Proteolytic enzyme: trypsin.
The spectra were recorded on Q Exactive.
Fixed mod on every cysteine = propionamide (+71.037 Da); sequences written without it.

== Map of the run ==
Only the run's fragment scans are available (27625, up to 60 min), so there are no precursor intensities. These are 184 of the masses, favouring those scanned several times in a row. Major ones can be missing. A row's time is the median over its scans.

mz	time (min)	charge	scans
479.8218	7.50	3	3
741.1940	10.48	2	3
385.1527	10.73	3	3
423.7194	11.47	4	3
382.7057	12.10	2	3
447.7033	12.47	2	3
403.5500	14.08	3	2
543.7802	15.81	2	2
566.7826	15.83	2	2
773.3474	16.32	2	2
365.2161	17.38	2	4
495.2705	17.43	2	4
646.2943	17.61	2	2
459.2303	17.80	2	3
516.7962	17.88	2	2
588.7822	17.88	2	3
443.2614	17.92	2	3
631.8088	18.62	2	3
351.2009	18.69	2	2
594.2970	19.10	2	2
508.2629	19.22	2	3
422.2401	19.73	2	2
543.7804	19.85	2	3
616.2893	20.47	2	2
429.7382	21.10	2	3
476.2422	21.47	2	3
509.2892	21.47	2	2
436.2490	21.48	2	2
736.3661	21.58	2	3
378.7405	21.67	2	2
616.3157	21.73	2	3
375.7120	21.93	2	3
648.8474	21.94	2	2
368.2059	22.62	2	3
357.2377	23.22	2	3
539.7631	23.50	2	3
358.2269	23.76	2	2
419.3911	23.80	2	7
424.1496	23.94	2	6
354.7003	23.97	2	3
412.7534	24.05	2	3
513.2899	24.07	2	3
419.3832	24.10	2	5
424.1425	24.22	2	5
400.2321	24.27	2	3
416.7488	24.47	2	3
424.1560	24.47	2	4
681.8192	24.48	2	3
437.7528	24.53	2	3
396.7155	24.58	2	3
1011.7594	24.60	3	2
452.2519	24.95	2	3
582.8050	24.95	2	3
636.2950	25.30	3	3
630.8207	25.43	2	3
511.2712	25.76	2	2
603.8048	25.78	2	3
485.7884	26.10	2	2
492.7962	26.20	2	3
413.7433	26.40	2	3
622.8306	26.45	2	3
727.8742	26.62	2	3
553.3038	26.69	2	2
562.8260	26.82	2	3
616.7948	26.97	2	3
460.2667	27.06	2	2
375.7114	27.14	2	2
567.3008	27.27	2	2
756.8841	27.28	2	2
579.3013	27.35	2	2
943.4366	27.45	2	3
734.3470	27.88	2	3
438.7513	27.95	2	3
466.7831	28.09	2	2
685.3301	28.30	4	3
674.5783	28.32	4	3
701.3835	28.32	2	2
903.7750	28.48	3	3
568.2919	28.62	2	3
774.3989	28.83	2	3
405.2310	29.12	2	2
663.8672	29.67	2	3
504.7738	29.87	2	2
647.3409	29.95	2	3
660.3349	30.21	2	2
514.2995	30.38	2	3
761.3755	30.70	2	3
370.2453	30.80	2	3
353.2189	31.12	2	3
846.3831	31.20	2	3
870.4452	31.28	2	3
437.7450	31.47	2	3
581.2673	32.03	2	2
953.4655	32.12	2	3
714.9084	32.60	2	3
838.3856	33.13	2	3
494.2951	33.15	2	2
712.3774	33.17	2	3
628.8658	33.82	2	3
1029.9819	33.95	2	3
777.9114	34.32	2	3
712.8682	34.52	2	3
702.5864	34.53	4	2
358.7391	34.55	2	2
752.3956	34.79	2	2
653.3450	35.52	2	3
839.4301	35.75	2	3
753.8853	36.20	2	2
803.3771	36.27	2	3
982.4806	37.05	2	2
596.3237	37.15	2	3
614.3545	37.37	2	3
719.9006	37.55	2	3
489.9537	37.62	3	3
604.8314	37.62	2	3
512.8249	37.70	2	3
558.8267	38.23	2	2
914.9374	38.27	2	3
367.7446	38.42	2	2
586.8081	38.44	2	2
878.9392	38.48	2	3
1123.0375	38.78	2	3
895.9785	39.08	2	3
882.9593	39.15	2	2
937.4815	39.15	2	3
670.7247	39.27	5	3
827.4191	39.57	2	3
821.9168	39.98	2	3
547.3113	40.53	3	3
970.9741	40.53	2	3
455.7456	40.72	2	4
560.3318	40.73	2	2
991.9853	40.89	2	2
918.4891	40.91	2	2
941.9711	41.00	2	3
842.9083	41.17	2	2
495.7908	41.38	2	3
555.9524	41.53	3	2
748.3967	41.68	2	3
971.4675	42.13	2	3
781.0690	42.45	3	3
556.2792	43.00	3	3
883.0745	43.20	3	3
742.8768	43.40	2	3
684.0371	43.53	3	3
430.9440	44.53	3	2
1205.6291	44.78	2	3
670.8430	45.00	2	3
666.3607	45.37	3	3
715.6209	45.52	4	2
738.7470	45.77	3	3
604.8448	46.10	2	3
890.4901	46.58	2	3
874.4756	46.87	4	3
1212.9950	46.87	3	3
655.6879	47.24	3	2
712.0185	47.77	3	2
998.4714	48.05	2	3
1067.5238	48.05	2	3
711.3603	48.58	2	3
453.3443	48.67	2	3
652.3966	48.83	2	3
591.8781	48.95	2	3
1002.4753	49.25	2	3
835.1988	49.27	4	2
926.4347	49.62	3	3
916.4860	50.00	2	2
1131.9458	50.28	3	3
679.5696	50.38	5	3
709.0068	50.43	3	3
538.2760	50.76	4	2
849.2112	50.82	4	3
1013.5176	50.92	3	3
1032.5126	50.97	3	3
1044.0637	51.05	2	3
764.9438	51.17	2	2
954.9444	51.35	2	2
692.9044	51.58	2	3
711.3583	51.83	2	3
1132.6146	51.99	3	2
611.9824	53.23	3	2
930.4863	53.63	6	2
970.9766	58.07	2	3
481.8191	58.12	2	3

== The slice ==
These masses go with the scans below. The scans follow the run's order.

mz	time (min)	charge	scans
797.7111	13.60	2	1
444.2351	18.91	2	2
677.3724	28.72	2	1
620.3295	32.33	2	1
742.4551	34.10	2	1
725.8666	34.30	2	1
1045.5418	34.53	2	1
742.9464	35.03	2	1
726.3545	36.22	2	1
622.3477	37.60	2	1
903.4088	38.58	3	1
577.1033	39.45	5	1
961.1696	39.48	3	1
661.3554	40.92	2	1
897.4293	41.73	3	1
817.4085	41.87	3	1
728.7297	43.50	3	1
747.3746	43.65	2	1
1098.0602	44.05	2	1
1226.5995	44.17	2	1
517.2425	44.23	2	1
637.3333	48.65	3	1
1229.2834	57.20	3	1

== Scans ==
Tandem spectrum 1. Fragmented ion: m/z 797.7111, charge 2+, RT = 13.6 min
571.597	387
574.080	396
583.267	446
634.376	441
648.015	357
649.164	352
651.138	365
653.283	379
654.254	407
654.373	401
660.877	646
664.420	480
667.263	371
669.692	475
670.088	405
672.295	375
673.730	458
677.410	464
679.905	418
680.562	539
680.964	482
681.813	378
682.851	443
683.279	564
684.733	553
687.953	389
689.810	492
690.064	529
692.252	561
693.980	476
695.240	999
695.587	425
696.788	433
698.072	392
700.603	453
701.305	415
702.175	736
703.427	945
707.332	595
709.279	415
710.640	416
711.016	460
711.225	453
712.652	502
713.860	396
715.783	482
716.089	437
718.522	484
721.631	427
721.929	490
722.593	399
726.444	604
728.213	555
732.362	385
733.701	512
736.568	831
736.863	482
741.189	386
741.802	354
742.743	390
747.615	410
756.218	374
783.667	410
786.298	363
Peptide candidates: not identified

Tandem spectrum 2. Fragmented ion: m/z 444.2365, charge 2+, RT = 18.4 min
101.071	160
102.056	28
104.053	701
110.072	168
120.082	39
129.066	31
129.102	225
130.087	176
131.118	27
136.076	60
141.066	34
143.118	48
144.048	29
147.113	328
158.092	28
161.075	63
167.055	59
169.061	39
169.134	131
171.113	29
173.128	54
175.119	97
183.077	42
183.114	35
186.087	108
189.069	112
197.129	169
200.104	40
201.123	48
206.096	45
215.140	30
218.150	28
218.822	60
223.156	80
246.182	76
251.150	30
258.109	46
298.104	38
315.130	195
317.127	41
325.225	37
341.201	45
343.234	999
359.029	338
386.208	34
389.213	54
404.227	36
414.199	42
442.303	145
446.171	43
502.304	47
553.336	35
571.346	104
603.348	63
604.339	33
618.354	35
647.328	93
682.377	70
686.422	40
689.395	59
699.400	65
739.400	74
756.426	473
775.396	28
Peptide candidates:
  MGQEVPVK: 0.99
Interpreted peaks: 343.234 (y3+), 104.053 (M immonium), 756.426 (y7+), 147.113 (y1+), 129.102 (y1-H2O+), 315.130 (int. GQE), 130.087 (y1-NH3+), 197.129 (int. VP), 101.071 (Q immonium), 442.303 (y4+), 169.134 (int. VP-CO), 189.069 (b2+), 186.087 (int. GQ), 571.346 (y5+), 246.182 (y2+), 739.400 (y7-NH3+), 682.377 (y6-NH3+), 699.400 (y6+), 161.075 (a2+), 258.109 (int. QE), 341.201 (y6-H2O++), 446.171 (b4+), 414.199 (int. GQEV), 317.127 (b3+), 325.225 (y3-H2O+), 553.336 (y5-H2O+), 102.056 (E immonium), 158.092 (int. GQ-CO)

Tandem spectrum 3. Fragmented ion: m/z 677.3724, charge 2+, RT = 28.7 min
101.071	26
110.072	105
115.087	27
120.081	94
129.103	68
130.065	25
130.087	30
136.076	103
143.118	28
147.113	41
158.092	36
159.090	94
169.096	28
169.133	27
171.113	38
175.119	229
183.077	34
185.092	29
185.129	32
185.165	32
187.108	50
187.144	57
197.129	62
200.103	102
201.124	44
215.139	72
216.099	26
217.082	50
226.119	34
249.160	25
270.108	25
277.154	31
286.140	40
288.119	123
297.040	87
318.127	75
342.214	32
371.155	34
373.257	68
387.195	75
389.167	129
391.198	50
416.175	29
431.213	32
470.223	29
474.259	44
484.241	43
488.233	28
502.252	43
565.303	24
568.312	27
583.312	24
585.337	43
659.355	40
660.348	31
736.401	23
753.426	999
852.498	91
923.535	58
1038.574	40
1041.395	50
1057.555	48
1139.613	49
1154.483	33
Peptide candidates:
  LTTDAVPAPDVVR: 0.99
Interpreted peaks: 753.426 (y7+), 175.119 (y1+), 389.167 (int. TTDA), 288.119 (int. TDA), 852.498 (y8+), 215.139 (b2+), 373.257 (y3+), 197.129 (b2-H2O+), 923.535 (y9+), 187.144 (a2+), 217.082 (int. TD), 1139.613 (y11+), 474.259 (a5+), 484.241 (b5-H2O+), 502.252 (b5+), 585.337 (y5+), 286.140 (int. DAV), 171.113 (int. AV), 158.092 (y1-NH3+), 431.213 (b4+), 143.118 (int. AV-CO), 169.096 (int. PA), 568.312 (y5-NH3+), 270.108 (int. TDA-H2O), 583.312 (b6-H2O+), 736.401 (y7-NH3+)

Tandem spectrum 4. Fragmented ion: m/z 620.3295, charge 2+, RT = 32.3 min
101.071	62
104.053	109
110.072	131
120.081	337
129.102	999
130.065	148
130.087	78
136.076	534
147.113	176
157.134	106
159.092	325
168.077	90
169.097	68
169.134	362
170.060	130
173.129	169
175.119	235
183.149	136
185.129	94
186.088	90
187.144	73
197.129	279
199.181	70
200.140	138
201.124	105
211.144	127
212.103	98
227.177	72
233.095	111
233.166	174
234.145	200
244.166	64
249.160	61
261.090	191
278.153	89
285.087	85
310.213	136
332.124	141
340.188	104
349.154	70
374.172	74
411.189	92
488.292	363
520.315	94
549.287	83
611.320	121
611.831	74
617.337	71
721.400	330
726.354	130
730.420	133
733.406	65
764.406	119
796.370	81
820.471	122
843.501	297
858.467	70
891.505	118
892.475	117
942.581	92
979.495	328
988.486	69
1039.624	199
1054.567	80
Peptide candidates:
  QGYAVGVNYLR: 0.80
Interpreted peaks: 136.076 (Y immonium), 721.400 (y6+), 175.119 (y1+), 332.124 (b3-NH3+), 820.471 (y7+), 611.320 (precursor-H2O++), 891.505 (y8+), 186.088 (b2+), 168.077 (b2-H2O+), 1054.567 (y9+), 349.154 (b3+), 101.071 (a1+)

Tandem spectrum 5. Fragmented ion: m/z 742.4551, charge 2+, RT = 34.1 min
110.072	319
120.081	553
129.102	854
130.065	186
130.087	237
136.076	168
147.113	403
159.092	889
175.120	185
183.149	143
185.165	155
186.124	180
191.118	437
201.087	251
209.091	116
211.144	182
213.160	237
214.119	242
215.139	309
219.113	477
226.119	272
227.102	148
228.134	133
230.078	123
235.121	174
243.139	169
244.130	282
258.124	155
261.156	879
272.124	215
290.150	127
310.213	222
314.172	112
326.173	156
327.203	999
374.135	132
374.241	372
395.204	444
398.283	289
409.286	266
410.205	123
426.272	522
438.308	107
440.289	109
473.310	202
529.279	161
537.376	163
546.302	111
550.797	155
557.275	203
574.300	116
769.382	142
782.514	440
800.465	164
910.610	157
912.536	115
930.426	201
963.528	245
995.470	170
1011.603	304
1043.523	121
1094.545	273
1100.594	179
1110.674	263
Peptide candidates:
  AFANGLKPIVVINK: 0.99
Interpreted peaks: 327.203 (int. VIN), 261.156 (y2+), 129.102 (y1-H2O+), 120.081 (F immonium), 426.272 (int. VVIN), 219.113 (b2+), 782.514 (y7+), 191.118 (a2+), 147.113 (y1+), 374.241 (y3+), 1011.603 (b10+), 244.130 (y2-NH3+), 1110.674 (b11+), 130.087 (y1-NH3+), 310.213 (int. PIV), 557.275 (b6-NH3+), 473.310 (y4+), 910.610 (y8+), 290.150 (b3+), 574.300 (b6+), 912.536 (b9+), 546.302 (a6+), 438.308 (int. KPIV)
Another precursor seems to contribute: AEAIHYIGDLVQR [z=2] - 175.120 (y1+), 201.087 (b2+), 272.124 (b3+), 800.465 (y7+), 963.528 (y8+), 1100.594 (y9+)

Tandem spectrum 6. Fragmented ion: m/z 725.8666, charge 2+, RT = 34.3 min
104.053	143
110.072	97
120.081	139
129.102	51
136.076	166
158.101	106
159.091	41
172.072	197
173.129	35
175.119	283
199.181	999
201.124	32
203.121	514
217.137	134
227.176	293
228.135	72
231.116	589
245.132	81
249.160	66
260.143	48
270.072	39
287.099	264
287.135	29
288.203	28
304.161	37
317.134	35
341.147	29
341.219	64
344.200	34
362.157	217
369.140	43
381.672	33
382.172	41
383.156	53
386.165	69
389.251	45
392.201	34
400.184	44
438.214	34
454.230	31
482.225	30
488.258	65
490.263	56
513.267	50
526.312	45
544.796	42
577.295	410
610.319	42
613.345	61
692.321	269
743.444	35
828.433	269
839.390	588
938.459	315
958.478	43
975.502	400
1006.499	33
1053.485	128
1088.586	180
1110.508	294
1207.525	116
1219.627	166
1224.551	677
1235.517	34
Peptide candidates:
  LINGDVFDSSVER: 0.99
Interpreted peaks: 199.181 (a2+), 1224.551 (y11+), 839.390 (y7+), 577.295 (y5+), 938.459 (y8+), 1110.508 (y10+), 227.176 (b2+), 175.119 (y1+), 692.321 (y6+), 287.099 (int. NGD), 172.072 (int. NG), 120.081 (F immonium), 1053.485 (y9+), 1207.525 (y11-NH3+), 228.135 (int. IN), 386.165 (int. NGDV), 341.219 (b3+), 490.263 (y4+), 513.267 (b5+), 400.184 (int. INGD), 304.161 (y2+), 287.135 (y2-NH3+)

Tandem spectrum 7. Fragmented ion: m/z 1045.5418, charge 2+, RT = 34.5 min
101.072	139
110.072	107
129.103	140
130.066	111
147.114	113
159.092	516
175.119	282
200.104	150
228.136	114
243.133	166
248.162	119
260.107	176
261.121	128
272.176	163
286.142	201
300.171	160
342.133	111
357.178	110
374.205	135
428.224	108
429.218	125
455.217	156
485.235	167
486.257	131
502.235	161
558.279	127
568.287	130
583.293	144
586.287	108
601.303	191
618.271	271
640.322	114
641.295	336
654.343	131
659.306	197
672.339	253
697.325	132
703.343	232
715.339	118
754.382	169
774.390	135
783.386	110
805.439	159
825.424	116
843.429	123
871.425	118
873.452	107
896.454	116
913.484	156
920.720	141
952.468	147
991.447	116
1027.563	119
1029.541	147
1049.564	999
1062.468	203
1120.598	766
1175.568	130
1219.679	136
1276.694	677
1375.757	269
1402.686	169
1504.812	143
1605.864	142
Peptide candidates:
  IGDAQTEVGVAPFGSSQVVTK: 0.99
Interpreted peaks: 1049.564 (y10+), 1120.598 (y11+), 1276.694 (y13+), 1375.757 (y14+), 286.142 (b3+), 485.235 (b5+), 805.439 (y8+), 952.468 (b10-H2O+), 1504.812 (y15+), 1605.864 (y16+), 129.103 (y1-H2O+), 101.072 (Q immonium), 1219.679 (y12+), 697.325 (b7-H2O+), 568.287 (b6-H2O+), 843.429 (a9+), 248.162 (y2+), 715.339 (b7+), 871.425 (b9+), 228.136 (int. GVA), 147.114 (y1+), 357.178 (b4+), 586.287 (b6+)

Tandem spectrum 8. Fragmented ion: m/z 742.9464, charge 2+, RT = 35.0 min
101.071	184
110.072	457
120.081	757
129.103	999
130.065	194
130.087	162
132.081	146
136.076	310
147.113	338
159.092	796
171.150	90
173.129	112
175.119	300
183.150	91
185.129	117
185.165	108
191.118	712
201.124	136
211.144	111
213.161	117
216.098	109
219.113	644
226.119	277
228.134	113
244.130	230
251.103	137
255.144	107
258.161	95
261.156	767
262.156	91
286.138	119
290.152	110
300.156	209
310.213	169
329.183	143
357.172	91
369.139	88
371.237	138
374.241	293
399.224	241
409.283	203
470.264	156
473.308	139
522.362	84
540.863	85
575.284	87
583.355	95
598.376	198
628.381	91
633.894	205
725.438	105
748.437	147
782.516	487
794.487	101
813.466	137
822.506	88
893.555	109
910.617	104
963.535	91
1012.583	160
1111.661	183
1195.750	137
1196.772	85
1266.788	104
Against scan 5, the neutral mass is about 0.98 Da heavier. The peaks in common include that scan's b2+, b3+, y1+, y2+, y3+, y4+, y7+ and y8+. Moved by the same mass: that scan's b6+ to 575.284, b10+ to 1012.583, b11+ to 1111.661.
Peptide candidates:
  AFAN(deam)GLKPIVVINK: 0.99
Interpreted peaks: 129.103 (y1-H2O+), 261.156 (y2+), 120.081 (F immonium), 191.118 (a2+), 219.113 (b2+), 782.516 (y7+), 147.113 (y1+), 374.241 (y3+), 244.130 (y2-NH3+), 633.894 (y12++), 409.283 (int. PIVV), 598.376 (y11++), 1111.661 (b11+), 310.213 (int. PIV), 130.087 (y1-NH3+), 1012.583 (b10+), 473.308 (y4+), 1195.750 (y11+), 286.138 (int. N(deam)GL), 213.161 (int. IV), 228.134 (int. IN), 211.144 (int. PI), 290.152 (b3+), 185.165 (int. IV-CO), 1266.788 (y12+), 910.617 (y8+), 183.150 (int. PI-CO), 262.156 (a3+), 575.284 (b6+), 540.863 (y10++)

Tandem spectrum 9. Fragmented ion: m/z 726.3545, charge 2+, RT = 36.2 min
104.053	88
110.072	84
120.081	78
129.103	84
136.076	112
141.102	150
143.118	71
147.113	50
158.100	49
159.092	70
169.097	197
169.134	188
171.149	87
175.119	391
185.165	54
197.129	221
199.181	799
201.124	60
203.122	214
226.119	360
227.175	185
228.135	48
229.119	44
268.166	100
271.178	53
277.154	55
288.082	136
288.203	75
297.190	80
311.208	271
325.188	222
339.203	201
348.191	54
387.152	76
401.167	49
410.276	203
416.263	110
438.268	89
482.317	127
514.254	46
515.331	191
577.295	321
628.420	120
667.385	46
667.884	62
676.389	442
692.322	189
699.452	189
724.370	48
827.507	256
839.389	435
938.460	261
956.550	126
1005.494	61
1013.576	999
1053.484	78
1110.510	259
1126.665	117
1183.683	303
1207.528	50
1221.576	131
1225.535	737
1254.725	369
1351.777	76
Compared with scan 6, the neutral mass is about 0.98 Da heavier. Shared peaks include that scan's b2+, y1+, y5+, y6+, y7+, y8+, y9+ and y10+. Moved by the same mass: scan 6's b5+ to 514.254, y11+ to 1225.535.
Peptide candidates:
  LIN(deam)GDVFDSSVER: 0.99
Interpreted peaks: 199.181 (a2+), 1225.535 (y11+), 839.389 (y7+), 175.119 (y1+), 577.295 (y5+), 938.460 (y8+), 1110.510 (y10+), 692.322 (y6+), 227.175 (b2+), 288.082 (int. N(deam)GD), 1053.484 (y9+), 120.081 (F immonium), 387.152 (int. N(deam)GDV), 1207.528 (y11-H2O+), 401.167 (int. IN(deam)GD), 514.254 (b5+)

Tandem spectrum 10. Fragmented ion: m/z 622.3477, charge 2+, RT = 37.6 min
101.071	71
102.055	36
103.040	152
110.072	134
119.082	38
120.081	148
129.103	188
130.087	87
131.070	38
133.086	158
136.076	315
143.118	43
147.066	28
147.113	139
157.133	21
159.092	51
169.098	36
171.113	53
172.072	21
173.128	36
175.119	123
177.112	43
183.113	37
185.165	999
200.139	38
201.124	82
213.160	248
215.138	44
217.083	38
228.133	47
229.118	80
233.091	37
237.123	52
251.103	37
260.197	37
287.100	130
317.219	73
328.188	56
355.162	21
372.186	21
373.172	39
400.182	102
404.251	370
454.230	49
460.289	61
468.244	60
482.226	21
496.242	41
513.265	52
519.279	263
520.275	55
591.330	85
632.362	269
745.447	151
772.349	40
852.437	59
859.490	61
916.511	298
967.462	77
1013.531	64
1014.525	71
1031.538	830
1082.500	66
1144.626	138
Peptide candidates:
  VLDGNLLDSGLK: 0.99
Interpreted peaks: 185.165 (a2+), 1031.538 (y10+), 404.251 (y4+), 916.511 (y9+), 632.362 (y6+), 519.279 (y5+), 213.160 (b2+), 129.103 (y1-H2O+), 745.447 (y7+), 147.113 (y1+), 1144.626 (y11+), 287.100 (int. DGN), 400.182 (int. LDGN), 130.087 (y1-NH3+), 201.124 (int. LD-CO), 229.118 (int. LD), 317.219 (y3+), 1013.531 (y10-H2O+), 859.490 (y8+), 328.188 (b3+), 171.113 (int. GL), 228.133 (int. NL), 143.118 (int. GL-CO), 373.172 (int. LDSG), 200.139 (int. NL-CO), 260.197 (y2+), 482.226 (b5-NH3+), 172.072 (int. GN)

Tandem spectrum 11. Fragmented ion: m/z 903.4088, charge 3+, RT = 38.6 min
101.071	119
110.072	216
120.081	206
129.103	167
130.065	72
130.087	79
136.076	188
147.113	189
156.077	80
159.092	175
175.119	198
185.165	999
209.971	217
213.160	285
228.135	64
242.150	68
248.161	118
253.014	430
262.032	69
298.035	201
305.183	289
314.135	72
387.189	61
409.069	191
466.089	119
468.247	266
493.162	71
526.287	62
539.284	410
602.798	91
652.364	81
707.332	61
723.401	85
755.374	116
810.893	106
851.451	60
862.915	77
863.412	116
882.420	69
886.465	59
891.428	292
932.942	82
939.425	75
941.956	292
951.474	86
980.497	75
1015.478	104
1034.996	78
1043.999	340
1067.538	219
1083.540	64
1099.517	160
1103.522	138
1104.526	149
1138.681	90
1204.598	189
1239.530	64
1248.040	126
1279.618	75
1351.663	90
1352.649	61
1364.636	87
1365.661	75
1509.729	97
Peptide candidates: unknown

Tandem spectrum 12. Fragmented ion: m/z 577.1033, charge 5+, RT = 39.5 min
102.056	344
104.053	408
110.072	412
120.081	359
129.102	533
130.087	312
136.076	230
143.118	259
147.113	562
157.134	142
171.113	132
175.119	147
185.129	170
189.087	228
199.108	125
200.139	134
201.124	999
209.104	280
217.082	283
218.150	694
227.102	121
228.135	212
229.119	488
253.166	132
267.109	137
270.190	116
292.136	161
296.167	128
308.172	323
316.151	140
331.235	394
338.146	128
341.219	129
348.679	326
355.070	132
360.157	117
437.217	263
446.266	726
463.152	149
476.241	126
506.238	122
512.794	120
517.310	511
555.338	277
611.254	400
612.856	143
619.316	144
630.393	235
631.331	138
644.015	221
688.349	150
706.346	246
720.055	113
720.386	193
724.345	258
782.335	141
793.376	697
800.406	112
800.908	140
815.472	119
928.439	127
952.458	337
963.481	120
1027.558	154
Peptide candidates:
  VAHECILDIRPLKEETGISEMDIAK: 0.99
Interpreted peaks: 201.124 (y2-NH3+), 446.266 (y4+), 793.376 (y7+), 218.150 (y2+), 147.113 (y1+), 129.102 (y1-H2O+), 229.119 (int. LD), 110.072 (H immonium), 104.053 (M immonium), 611.254 (b5+), 331.235 (y3+), 102.056 (E immonium), 952.458 (b8+), 308.172 (b3+), 130.087 (y1-NH3+), 217.082 (int. SE), 209.104 (int. AH), 437.217 (b4+), 143.118 (a2+), 724.345 (b6+), 706.346 (y6+), 189.087 (int. SE-CO), 644.015 (y17+++), 720.386 (y19+++ isotope), 185.129 (int. IA), 463.152 (int. SEMD), 157.134 (int. IA-CO), 267.109 (int. HE), 200.139 (y2-H2O+), 171.113 (b2+), 338.146 (int. AHE), 963.481 (y9+), 360.157 (int. MDI), 270.190 (int. IR), 720.055 (y19+++)

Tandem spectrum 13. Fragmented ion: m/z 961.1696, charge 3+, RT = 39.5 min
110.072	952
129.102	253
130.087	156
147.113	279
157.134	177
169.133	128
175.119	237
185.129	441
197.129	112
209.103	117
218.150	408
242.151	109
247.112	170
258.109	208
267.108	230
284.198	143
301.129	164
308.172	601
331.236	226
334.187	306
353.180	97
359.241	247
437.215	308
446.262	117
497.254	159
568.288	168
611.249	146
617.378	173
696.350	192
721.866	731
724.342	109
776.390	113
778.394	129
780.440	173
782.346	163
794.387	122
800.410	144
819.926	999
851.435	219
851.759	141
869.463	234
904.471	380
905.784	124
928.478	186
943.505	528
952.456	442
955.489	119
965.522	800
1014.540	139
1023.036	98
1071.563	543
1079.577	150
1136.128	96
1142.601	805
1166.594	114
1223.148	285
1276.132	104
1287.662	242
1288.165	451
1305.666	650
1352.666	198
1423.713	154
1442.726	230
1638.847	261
The same neutral mass as scan 12, at another charge and at about the same time. Recurring here: scan 12's b3+, b4+, b6+, b8+, y1+, y2+, y3+ and y4+.
Peptide candidates:
  VAHECILDIRPLKEETGISEMDIAK: 0.90
Interpreted peaks: 110.072 (H immonium), 965.522 (y17++), 308.172 (b3+), 1288.165 (y22++ isotope), 952.456 (b8+), 218.150 (y2+), 437.215 (b4+), 1223.148 (y21++), 147.113 (y1+), 129.102 (y1-H2O+), 1287.662 (y22++), 331.236 (y3+), 696.350 (a6+), 780.440 (b13++), 130.087 (y1-NH3+), 1079.577 (y19++), 955.489 (precursor-NH3+++), 446.262 (y4+), 724.342 (b6+), 1276.132 (b22++), 1023.036 (y18++), 1136.128 (y20++)
Another precursor seems to contribute: AIVPVHYAGAPLQMDALR [z=2] - 175.119 (y1+), 185.129 (b2+), 284.198 (b3+), 359.241 (y3+), 617.378 (b6+), 943.505 (y8+), 1014.540 (y9+), 1071.563 (y10+), 1142.601 (y11+), 1305.666 (y12+), 1442.726 (y13+), 1638.847 (y15+)

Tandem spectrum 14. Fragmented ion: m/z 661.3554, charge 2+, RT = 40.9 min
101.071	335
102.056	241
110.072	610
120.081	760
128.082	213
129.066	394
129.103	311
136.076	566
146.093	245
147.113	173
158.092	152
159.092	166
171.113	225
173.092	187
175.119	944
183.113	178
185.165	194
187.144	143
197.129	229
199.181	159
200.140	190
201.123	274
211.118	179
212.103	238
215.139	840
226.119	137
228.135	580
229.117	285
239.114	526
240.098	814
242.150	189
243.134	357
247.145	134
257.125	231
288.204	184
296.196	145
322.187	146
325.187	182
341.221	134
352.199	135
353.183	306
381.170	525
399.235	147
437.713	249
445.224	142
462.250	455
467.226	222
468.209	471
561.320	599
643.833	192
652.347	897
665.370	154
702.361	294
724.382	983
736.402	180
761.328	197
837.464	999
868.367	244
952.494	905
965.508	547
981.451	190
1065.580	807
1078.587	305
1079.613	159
Peptide candidates:
  QQLDLYVCLR: 0.99
Interpreted peaks: 837.464 (y6+), 724.382 (y5+), 175.119 (y1+), 952.494 (y7+), 652.347 (precursor-H2O++), 240.098 (b2-NH3+), 1065.580 (y8+), 561.320 (y4+), 136.076 (Y immonium), 239.114 (b2-H2O+), 468.209 (b4-NH3+), 462.250 (y3+), 101.071 (a1+), 353.183 (b3-NH3+), 229.117 (int. LD), 201.123 (int. LD-CO), 257.125 (b2+), 467.226 (b4-H2O+), 242.150 (int. QL), 288.204 (y2+), 158.092 (y1-NH3+), 445.224 (y3-NH3+), 352.199 (b3-H2O+)

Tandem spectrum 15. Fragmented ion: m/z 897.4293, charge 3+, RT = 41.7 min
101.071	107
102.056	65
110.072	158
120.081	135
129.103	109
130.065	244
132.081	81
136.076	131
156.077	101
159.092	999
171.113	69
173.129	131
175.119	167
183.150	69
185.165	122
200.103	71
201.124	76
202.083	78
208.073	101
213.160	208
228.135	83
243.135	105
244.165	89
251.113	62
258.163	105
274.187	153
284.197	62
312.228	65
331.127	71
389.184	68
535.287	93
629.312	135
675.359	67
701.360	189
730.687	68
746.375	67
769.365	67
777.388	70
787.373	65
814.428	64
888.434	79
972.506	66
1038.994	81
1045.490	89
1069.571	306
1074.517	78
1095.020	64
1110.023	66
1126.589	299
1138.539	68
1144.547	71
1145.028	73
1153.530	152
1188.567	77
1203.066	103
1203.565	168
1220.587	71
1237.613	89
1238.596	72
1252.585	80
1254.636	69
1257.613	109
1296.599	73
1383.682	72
Peptide candidates:
  LASETPGAFYIDQFNNPANPAAHSR picked at isotope +2: 0.20
  LASETPGAFYIDQFN(deam)NPANPAAHSR picked at isotope +1: 0.15
  LEEVQKYLCEEGGEWVRHSNGR picked at isotope +1: 0.15
  LASETPGAFYIDQFNN(deam)PANPAAHSR picked at isotope +1: 0.10
Interpreted peaks (best match): 175.119 (y1+), 110.072 (H immonium), 120.081 (F immonium), 136.076 (Y immonium), 101.071 (Q immonium), 1045.490 (y19++), 244.165 (a3+), 1252.585 (y23++), 1144.547 (y21++), 102.056 (E immonium)

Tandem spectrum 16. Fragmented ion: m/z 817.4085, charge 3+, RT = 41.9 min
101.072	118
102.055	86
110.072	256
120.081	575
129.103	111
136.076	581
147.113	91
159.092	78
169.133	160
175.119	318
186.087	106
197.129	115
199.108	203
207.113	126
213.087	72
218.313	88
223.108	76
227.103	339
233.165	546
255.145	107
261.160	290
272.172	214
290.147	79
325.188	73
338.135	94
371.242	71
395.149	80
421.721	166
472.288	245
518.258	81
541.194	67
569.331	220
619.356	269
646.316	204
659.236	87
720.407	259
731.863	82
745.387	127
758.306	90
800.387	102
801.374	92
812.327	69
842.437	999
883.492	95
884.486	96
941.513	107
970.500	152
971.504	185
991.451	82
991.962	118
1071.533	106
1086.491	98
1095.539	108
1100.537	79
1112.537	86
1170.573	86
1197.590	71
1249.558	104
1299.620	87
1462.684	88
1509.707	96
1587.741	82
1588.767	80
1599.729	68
Peptide candidates:
  LFYSQIVHYENDVPVQVEDR: 0.99
Interpreted peaks: 842.437 (y7+), 136.076 (Y immonium), 120.081 (F immonium), 233.165 (a2+), 175.119 (y1+), 261.160 (b2+), 110.072 (H immonium), 646.316 (y5+), 971.504 (b8-NH3+), 421.721 (y7++), 169.133 (int. VP-CO), 745.387 (y6+), 101.072 (Q immonium), 197.129 (int. VP), 1095.539 (y18++), 941.513 (y8+), 1509.707 (b12+), 1462.684 (y12+), 1299.620 (y11+), 102.055 (E immonium), 1170.573 (y10+), 518.258 (y4+), 290.147 (y2+), 325.188 (int. PVQ), 1599.729 (y13+)

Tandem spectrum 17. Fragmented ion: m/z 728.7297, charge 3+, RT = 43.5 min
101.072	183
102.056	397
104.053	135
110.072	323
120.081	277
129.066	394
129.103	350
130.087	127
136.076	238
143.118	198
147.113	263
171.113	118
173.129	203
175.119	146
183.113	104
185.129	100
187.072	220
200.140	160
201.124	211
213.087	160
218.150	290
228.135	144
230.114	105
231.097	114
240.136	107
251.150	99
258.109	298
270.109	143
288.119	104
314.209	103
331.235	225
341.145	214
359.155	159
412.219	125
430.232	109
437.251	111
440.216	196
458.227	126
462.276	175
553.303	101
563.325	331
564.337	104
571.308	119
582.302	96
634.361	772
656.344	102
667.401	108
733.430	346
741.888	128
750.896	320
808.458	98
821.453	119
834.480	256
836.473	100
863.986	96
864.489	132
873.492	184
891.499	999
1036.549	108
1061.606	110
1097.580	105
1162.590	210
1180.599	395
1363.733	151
Peptide candidates:
  AGETVLIHGGTSGIGTVATMLAK: 0.99
Interpreted peaks: 891.499 (y9+), 634.361 (y6+), 102.056 (E immonium), 1180.599 (b13+), 129.066 (b2+), 129.103 (y1-H2O+), 733.430 (y7+), 563.325 (y5+), 110.072 (H immonium), 750.896 (y16++), 258.109 (b3+), 218.150 (y2+), 147.113 (y1+), 834.480 (y8+), 331.235 (y3+), 187.072 (int. GE), 341.145 (b4-H2O+), 201.124 (y2-NH3+), 1162.590 (b13-H2O+), 143.118 (int. GI-CO), 440.216 (b5-H2O+), 873.492 (y9-H2O+), 101.072 (a2+), 462.276 (y4+), 213.087 (int. ET-H2O), 200.140 (y2-H2O+), 359.155 (b4+), 1363.733 (y15+), 228.135 (int. GIG), 270.109 (int. GET-H2O), 104.053 (M immonium), 864.489 (y18++ isotope), 741.888 (y16-H2O++), 130.087 (y1-NH3+), 458.227 (b5+), 821.453 (b8+), 571.308 (b6+), 171.113 (int. GI), 231.097 (int. ET), 437.251 (y9-H2O++), 1061.606 (y11+), 430.232 (a5+), 1036.549 (b11+), 230.114 (a3+), 288.119 (int. GET), 314.209 (y3-NH3+), 553.303 (b6-H2O+), 185.129 (int. LA), 251.150 (int. IH), 863.986 (y18++)

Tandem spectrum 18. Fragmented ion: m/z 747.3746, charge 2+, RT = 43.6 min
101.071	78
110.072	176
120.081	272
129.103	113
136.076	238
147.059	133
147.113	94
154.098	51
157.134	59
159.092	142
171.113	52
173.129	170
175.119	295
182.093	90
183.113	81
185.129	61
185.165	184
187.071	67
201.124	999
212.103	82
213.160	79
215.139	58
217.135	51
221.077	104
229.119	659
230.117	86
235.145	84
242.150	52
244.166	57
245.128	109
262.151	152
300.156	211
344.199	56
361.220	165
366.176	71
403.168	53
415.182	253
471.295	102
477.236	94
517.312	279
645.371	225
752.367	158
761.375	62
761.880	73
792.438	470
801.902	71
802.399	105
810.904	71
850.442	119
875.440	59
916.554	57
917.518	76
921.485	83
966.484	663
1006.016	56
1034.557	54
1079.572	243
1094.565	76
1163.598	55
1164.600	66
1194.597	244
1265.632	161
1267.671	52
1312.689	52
Peptide candidates:
  DLADLCFQGVVSR: 0.99
Interpreted peaks: 201.124 (a2+), 966.484 (y8+), 229.119 (b2+), 792.438 (y7+), 175.119 (y1+), 517.312 (y5+), 120.081 (F immonium), 415.182 (b4+), 1194.597 (y10+), 1079.572 (y9+), 645.371 (y6+), 300.156 (b3+), 361.220 (y3+), 1265.632 (y11+), 262.151 (y2+), 245.128 (y2-NH3+), 101.071 (Q immonium), 187.071 (int. AD), 185.129 (int. LA), 157.134 (int. LA-CO), 403.168 (int. DLC)

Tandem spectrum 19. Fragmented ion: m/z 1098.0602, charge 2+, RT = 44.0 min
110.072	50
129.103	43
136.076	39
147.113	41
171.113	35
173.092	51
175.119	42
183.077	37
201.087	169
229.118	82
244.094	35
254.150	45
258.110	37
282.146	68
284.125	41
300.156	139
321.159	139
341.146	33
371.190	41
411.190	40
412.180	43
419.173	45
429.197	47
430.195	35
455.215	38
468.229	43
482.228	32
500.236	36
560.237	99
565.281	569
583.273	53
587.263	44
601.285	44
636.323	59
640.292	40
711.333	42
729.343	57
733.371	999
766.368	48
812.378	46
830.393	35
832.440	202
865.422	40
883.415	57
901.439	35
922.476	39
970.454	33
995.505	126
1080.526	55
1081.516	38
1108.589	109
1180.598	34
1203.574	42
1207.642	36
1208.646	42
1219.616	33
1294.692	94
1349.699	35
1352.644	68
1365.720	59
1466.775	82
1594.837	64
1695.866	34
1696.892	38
Peptide candidates:
  EAVEATGATASVIYVPAPFCK: 0.99
Interpreted peaks: 733.371 (y6+), 565.281 (y4+), 832.440 (y7+), 201.087 (b2+), 321.159 (y2+), 300.156 (b3+), 995.505 (y8+), 1108.589 (y9+), 1294.692 (y11+), 1466.775 (y13+), 229.118 (int. VE), 282.146 (b3-H2O+), 1594.837 (y15+), 636.323 (y5+), 1365.720 (y12+), 729.343 (b8+), 883.415 (b10-H2O+), 583.273 (b6-H2O+), 173.092 (a2+), 429.197 (b4+), 812.378 (b9-H2O+), 419.173 (int. PFC), 601.285 (b6+), 587.263 (int. PAPFC), 129.103 (y1-H2O+), 468.229 (y3+), 711.333 (b8-H2O+), 147.113 (y1+), 371.190 (int. AVEA), 640.292 (b7-H2O+), 411.190 (b4-H2O+), 136.076 (Y immonium), 183.077 (b2-H2O+), 500.236 (b5+), 171.113 (int. AV), 830.393 (b9+), 1695.866 (y16+), 970.454 (b11-H2O+), 482.228 (b5-H2O+)

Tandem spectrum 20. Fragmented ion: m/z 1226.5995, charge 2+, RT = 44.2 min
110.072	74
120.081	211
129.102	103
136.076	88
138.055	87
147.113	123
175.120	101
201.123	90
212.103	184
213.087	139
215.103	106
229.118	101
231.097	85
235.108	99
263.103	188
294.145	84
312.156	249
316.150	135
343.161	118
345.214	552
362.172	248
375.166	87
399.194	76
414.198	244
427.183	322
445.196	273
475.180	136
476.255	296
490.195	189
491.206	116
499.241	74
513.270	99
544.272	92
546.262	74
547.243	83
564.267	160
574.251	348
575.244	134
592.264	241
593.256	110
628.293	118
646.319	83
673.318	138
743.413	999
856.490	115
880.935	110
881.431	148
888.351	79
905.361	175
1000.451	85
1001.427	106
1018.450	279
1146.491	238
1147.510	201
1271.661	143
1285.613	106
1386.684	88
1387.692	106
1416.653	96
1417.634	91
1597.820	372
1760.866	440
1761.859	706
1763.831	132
Peptide candidates:
  ETVDFVPNYDGTEQIPAVMPTK picked at isotope +1: 0.98
Interpreted peaks: 743.413 (y7+), 1761.859 (y16+ isotope), 345.214 (y3+), 1760.866 (y16+), 574.251 (b5-H2O+), 427.183 (b4-H2O+), 476.255 (y4+), 445.196 (b4+), 312.156 (b3-H2O+), 362.172 (int. VDF), 592.264 (b5+), 120.081 (F immonium), 490.195 (int. PNYD), 263.103 (int. DF), 212.103 (int. PN), 564.267 (a5+), 881.431 (y16++ isotope), 1271.661 (y12+), 213.087 (b2-H2O+), 673.318 (b6-H2O+), 316.150 (int. TVD), 147.113 (y1+), 856.490 (y8+), 880.935 (y16++), 1387.692 (y13+ isotope), 215.103 (int. VD), 129.102 (y1-H2O+), 235.108 (int. DF-CO), 201.123 (int. TV), 136.076 (Y immonium), 1386.684 (y13+), 375.166 (int. PNY), 231.097 (b2+)

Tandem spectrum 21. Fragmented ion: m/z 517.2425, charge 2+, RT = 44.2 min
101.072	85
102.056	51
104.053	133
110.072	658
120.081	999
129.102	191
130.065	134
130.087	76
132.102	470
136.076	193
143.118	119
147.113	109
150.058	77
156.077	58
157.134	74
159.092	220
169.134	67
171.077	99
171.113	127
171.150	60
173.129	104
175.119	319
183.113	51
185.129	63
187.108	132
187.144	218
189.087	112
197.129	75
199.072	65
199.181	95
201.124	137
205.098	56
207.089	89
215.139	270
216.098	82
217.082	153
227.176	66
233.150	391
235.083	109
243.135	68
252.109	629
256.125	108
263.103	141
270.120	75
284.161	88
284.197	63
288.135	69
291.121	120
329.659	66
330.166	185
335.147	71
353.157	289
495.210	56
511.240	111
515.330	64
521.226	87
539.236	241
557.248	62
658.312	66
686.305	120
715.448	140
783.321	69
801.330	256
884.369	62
Peptide candidates:
  HNTWFDTL: 0.99
Interpreted peaks: 120.081 (F immonium), 110.072 (H immonium), 252.109 (b2+), 132.102 (y1+), 233.150 (y2+), 353.157 (b3+), 215.139 (y2-H2O+), 801.330 (b6+), 539.236 (b4+), 159.092 (W immonium), 330.166 (y3-H2O+), 217.082 (int. DT), 263.103 (int. FD), 686.305 (b5+), 189.087 (int. DT-CO), 511.240 (a4+), 235.083 (b2-NH3+), 521.226 (b4-H2O+), 216.098 (int. NT), 270.120 (b4++), 335.147 (b3-H2O+), 288.135 (int. TW), 783.321 (b6-H2O+), 658.312 (a5+), 199.072 (int. DT-H2O), 884.369 (b7-H2O+)

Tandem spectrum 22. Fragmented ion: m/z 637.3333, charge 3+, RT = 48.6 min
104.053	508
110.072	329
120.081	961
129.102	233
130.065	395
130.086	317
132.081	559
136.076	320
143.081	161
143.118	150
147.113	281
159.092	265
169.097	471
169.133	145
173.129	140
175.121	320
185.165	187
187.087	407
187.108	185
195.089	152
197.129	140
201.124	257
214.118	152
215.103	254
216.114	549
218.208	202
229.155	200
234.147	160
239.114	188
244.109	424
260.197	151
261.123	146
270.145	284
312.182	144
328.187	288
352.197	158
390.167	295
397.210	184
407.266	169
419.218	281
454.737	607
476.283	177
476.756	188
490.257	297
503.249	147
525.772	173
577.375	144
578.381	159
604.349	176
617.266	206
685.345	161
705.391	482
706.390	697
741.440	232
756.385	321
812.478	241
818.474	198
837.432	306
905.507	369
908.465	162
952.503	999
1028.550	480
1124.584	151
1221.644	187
Peptide candidates:
  VDIVDFPATPVAMIEHR: 0.99
Interpreted peaks: 952.503 (y8+), 120.081 (F immonium), 104.053 (M immonium), 110.072 (H immonium), 756.385 (y6+), 175.121 (y1+), 837.432 (y7-H2O+), 328.187 (b3+), 270.145 (int. PAT), 215.103 (b2+), 476.756 (y8++), 1221.644 (y11+), 187.108 (a2+), 685.345 (y5+), 1124.584 (y10+), 312.182 (y2+)

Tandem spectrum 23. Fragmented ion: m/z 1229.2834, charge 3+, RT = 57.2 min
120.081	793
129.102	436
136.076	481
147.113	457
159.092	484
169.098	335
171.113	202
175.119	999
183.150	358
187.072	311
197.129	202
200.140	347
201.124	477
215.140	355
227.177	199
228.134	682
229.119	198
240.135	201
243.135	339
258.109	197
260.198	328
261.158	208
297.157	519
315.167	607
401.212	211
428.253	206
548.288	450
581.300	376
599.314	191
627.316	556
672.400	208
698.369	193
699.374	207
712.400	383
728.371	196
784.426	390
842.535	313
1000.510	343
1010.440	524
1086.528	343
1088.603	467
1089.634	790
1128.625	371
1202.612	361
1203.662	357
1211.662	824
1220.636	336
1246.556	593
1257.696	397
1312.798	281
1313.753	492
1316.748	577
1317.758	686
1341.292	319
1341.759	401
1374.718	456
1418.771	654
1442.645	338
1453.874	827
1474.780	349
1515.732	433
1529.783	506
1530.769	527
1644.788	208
Peptide candidates: unassigned

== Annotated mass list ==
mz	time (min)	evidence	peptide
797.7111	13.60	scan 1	unlabelled
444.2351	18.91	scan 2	MGQEVPVK
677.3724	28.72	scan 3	LTTDAVPAPDVVR
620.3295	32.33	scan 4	QGYAVGVNYLR (uncertain)
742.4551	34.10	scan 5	AFANGLKPIVVINK
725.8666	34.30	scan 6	LINGDVFDSSVER
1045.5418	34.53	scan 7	IGDAQTEVGVAPFGSSQVVTK
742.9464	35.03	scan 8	AFAN(deam)GLKPIVVINK
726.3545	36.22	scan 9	LIN(deam)GDVFDSSVER
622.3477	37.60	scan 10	VLDGNLLDSGLK
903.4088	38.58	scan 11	unlabelled
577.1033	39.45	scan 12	VAHECILDIRPLKEETGISEMDIAK
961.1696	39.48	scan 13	VAHECILDIRPLKEETGISEMDIAK
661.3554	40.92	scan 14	QQLDLYVCLR
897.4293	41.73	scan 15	LASETPGAFYIDQFNNPANPAAHSR picked at isotope +2 (only a guess)
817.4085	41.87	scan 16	LFYSQIVHYENDVPVQVEDR
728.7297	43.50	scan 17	AGETVLIHGGTSGIGTVATMLAK
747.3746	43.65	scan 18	DLADLCFQGVVSR
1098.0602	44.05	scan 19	EAVEATGATASVIYVPAPFCK
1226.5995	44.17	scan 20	ETVDFVPNYDGTEQIPAVMPTK picked at isotope +1
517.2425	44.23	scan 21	HNTWFDTL
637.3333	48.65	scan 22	VDIVDFPATPVAMIEHR
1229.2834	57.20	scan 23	unlabelled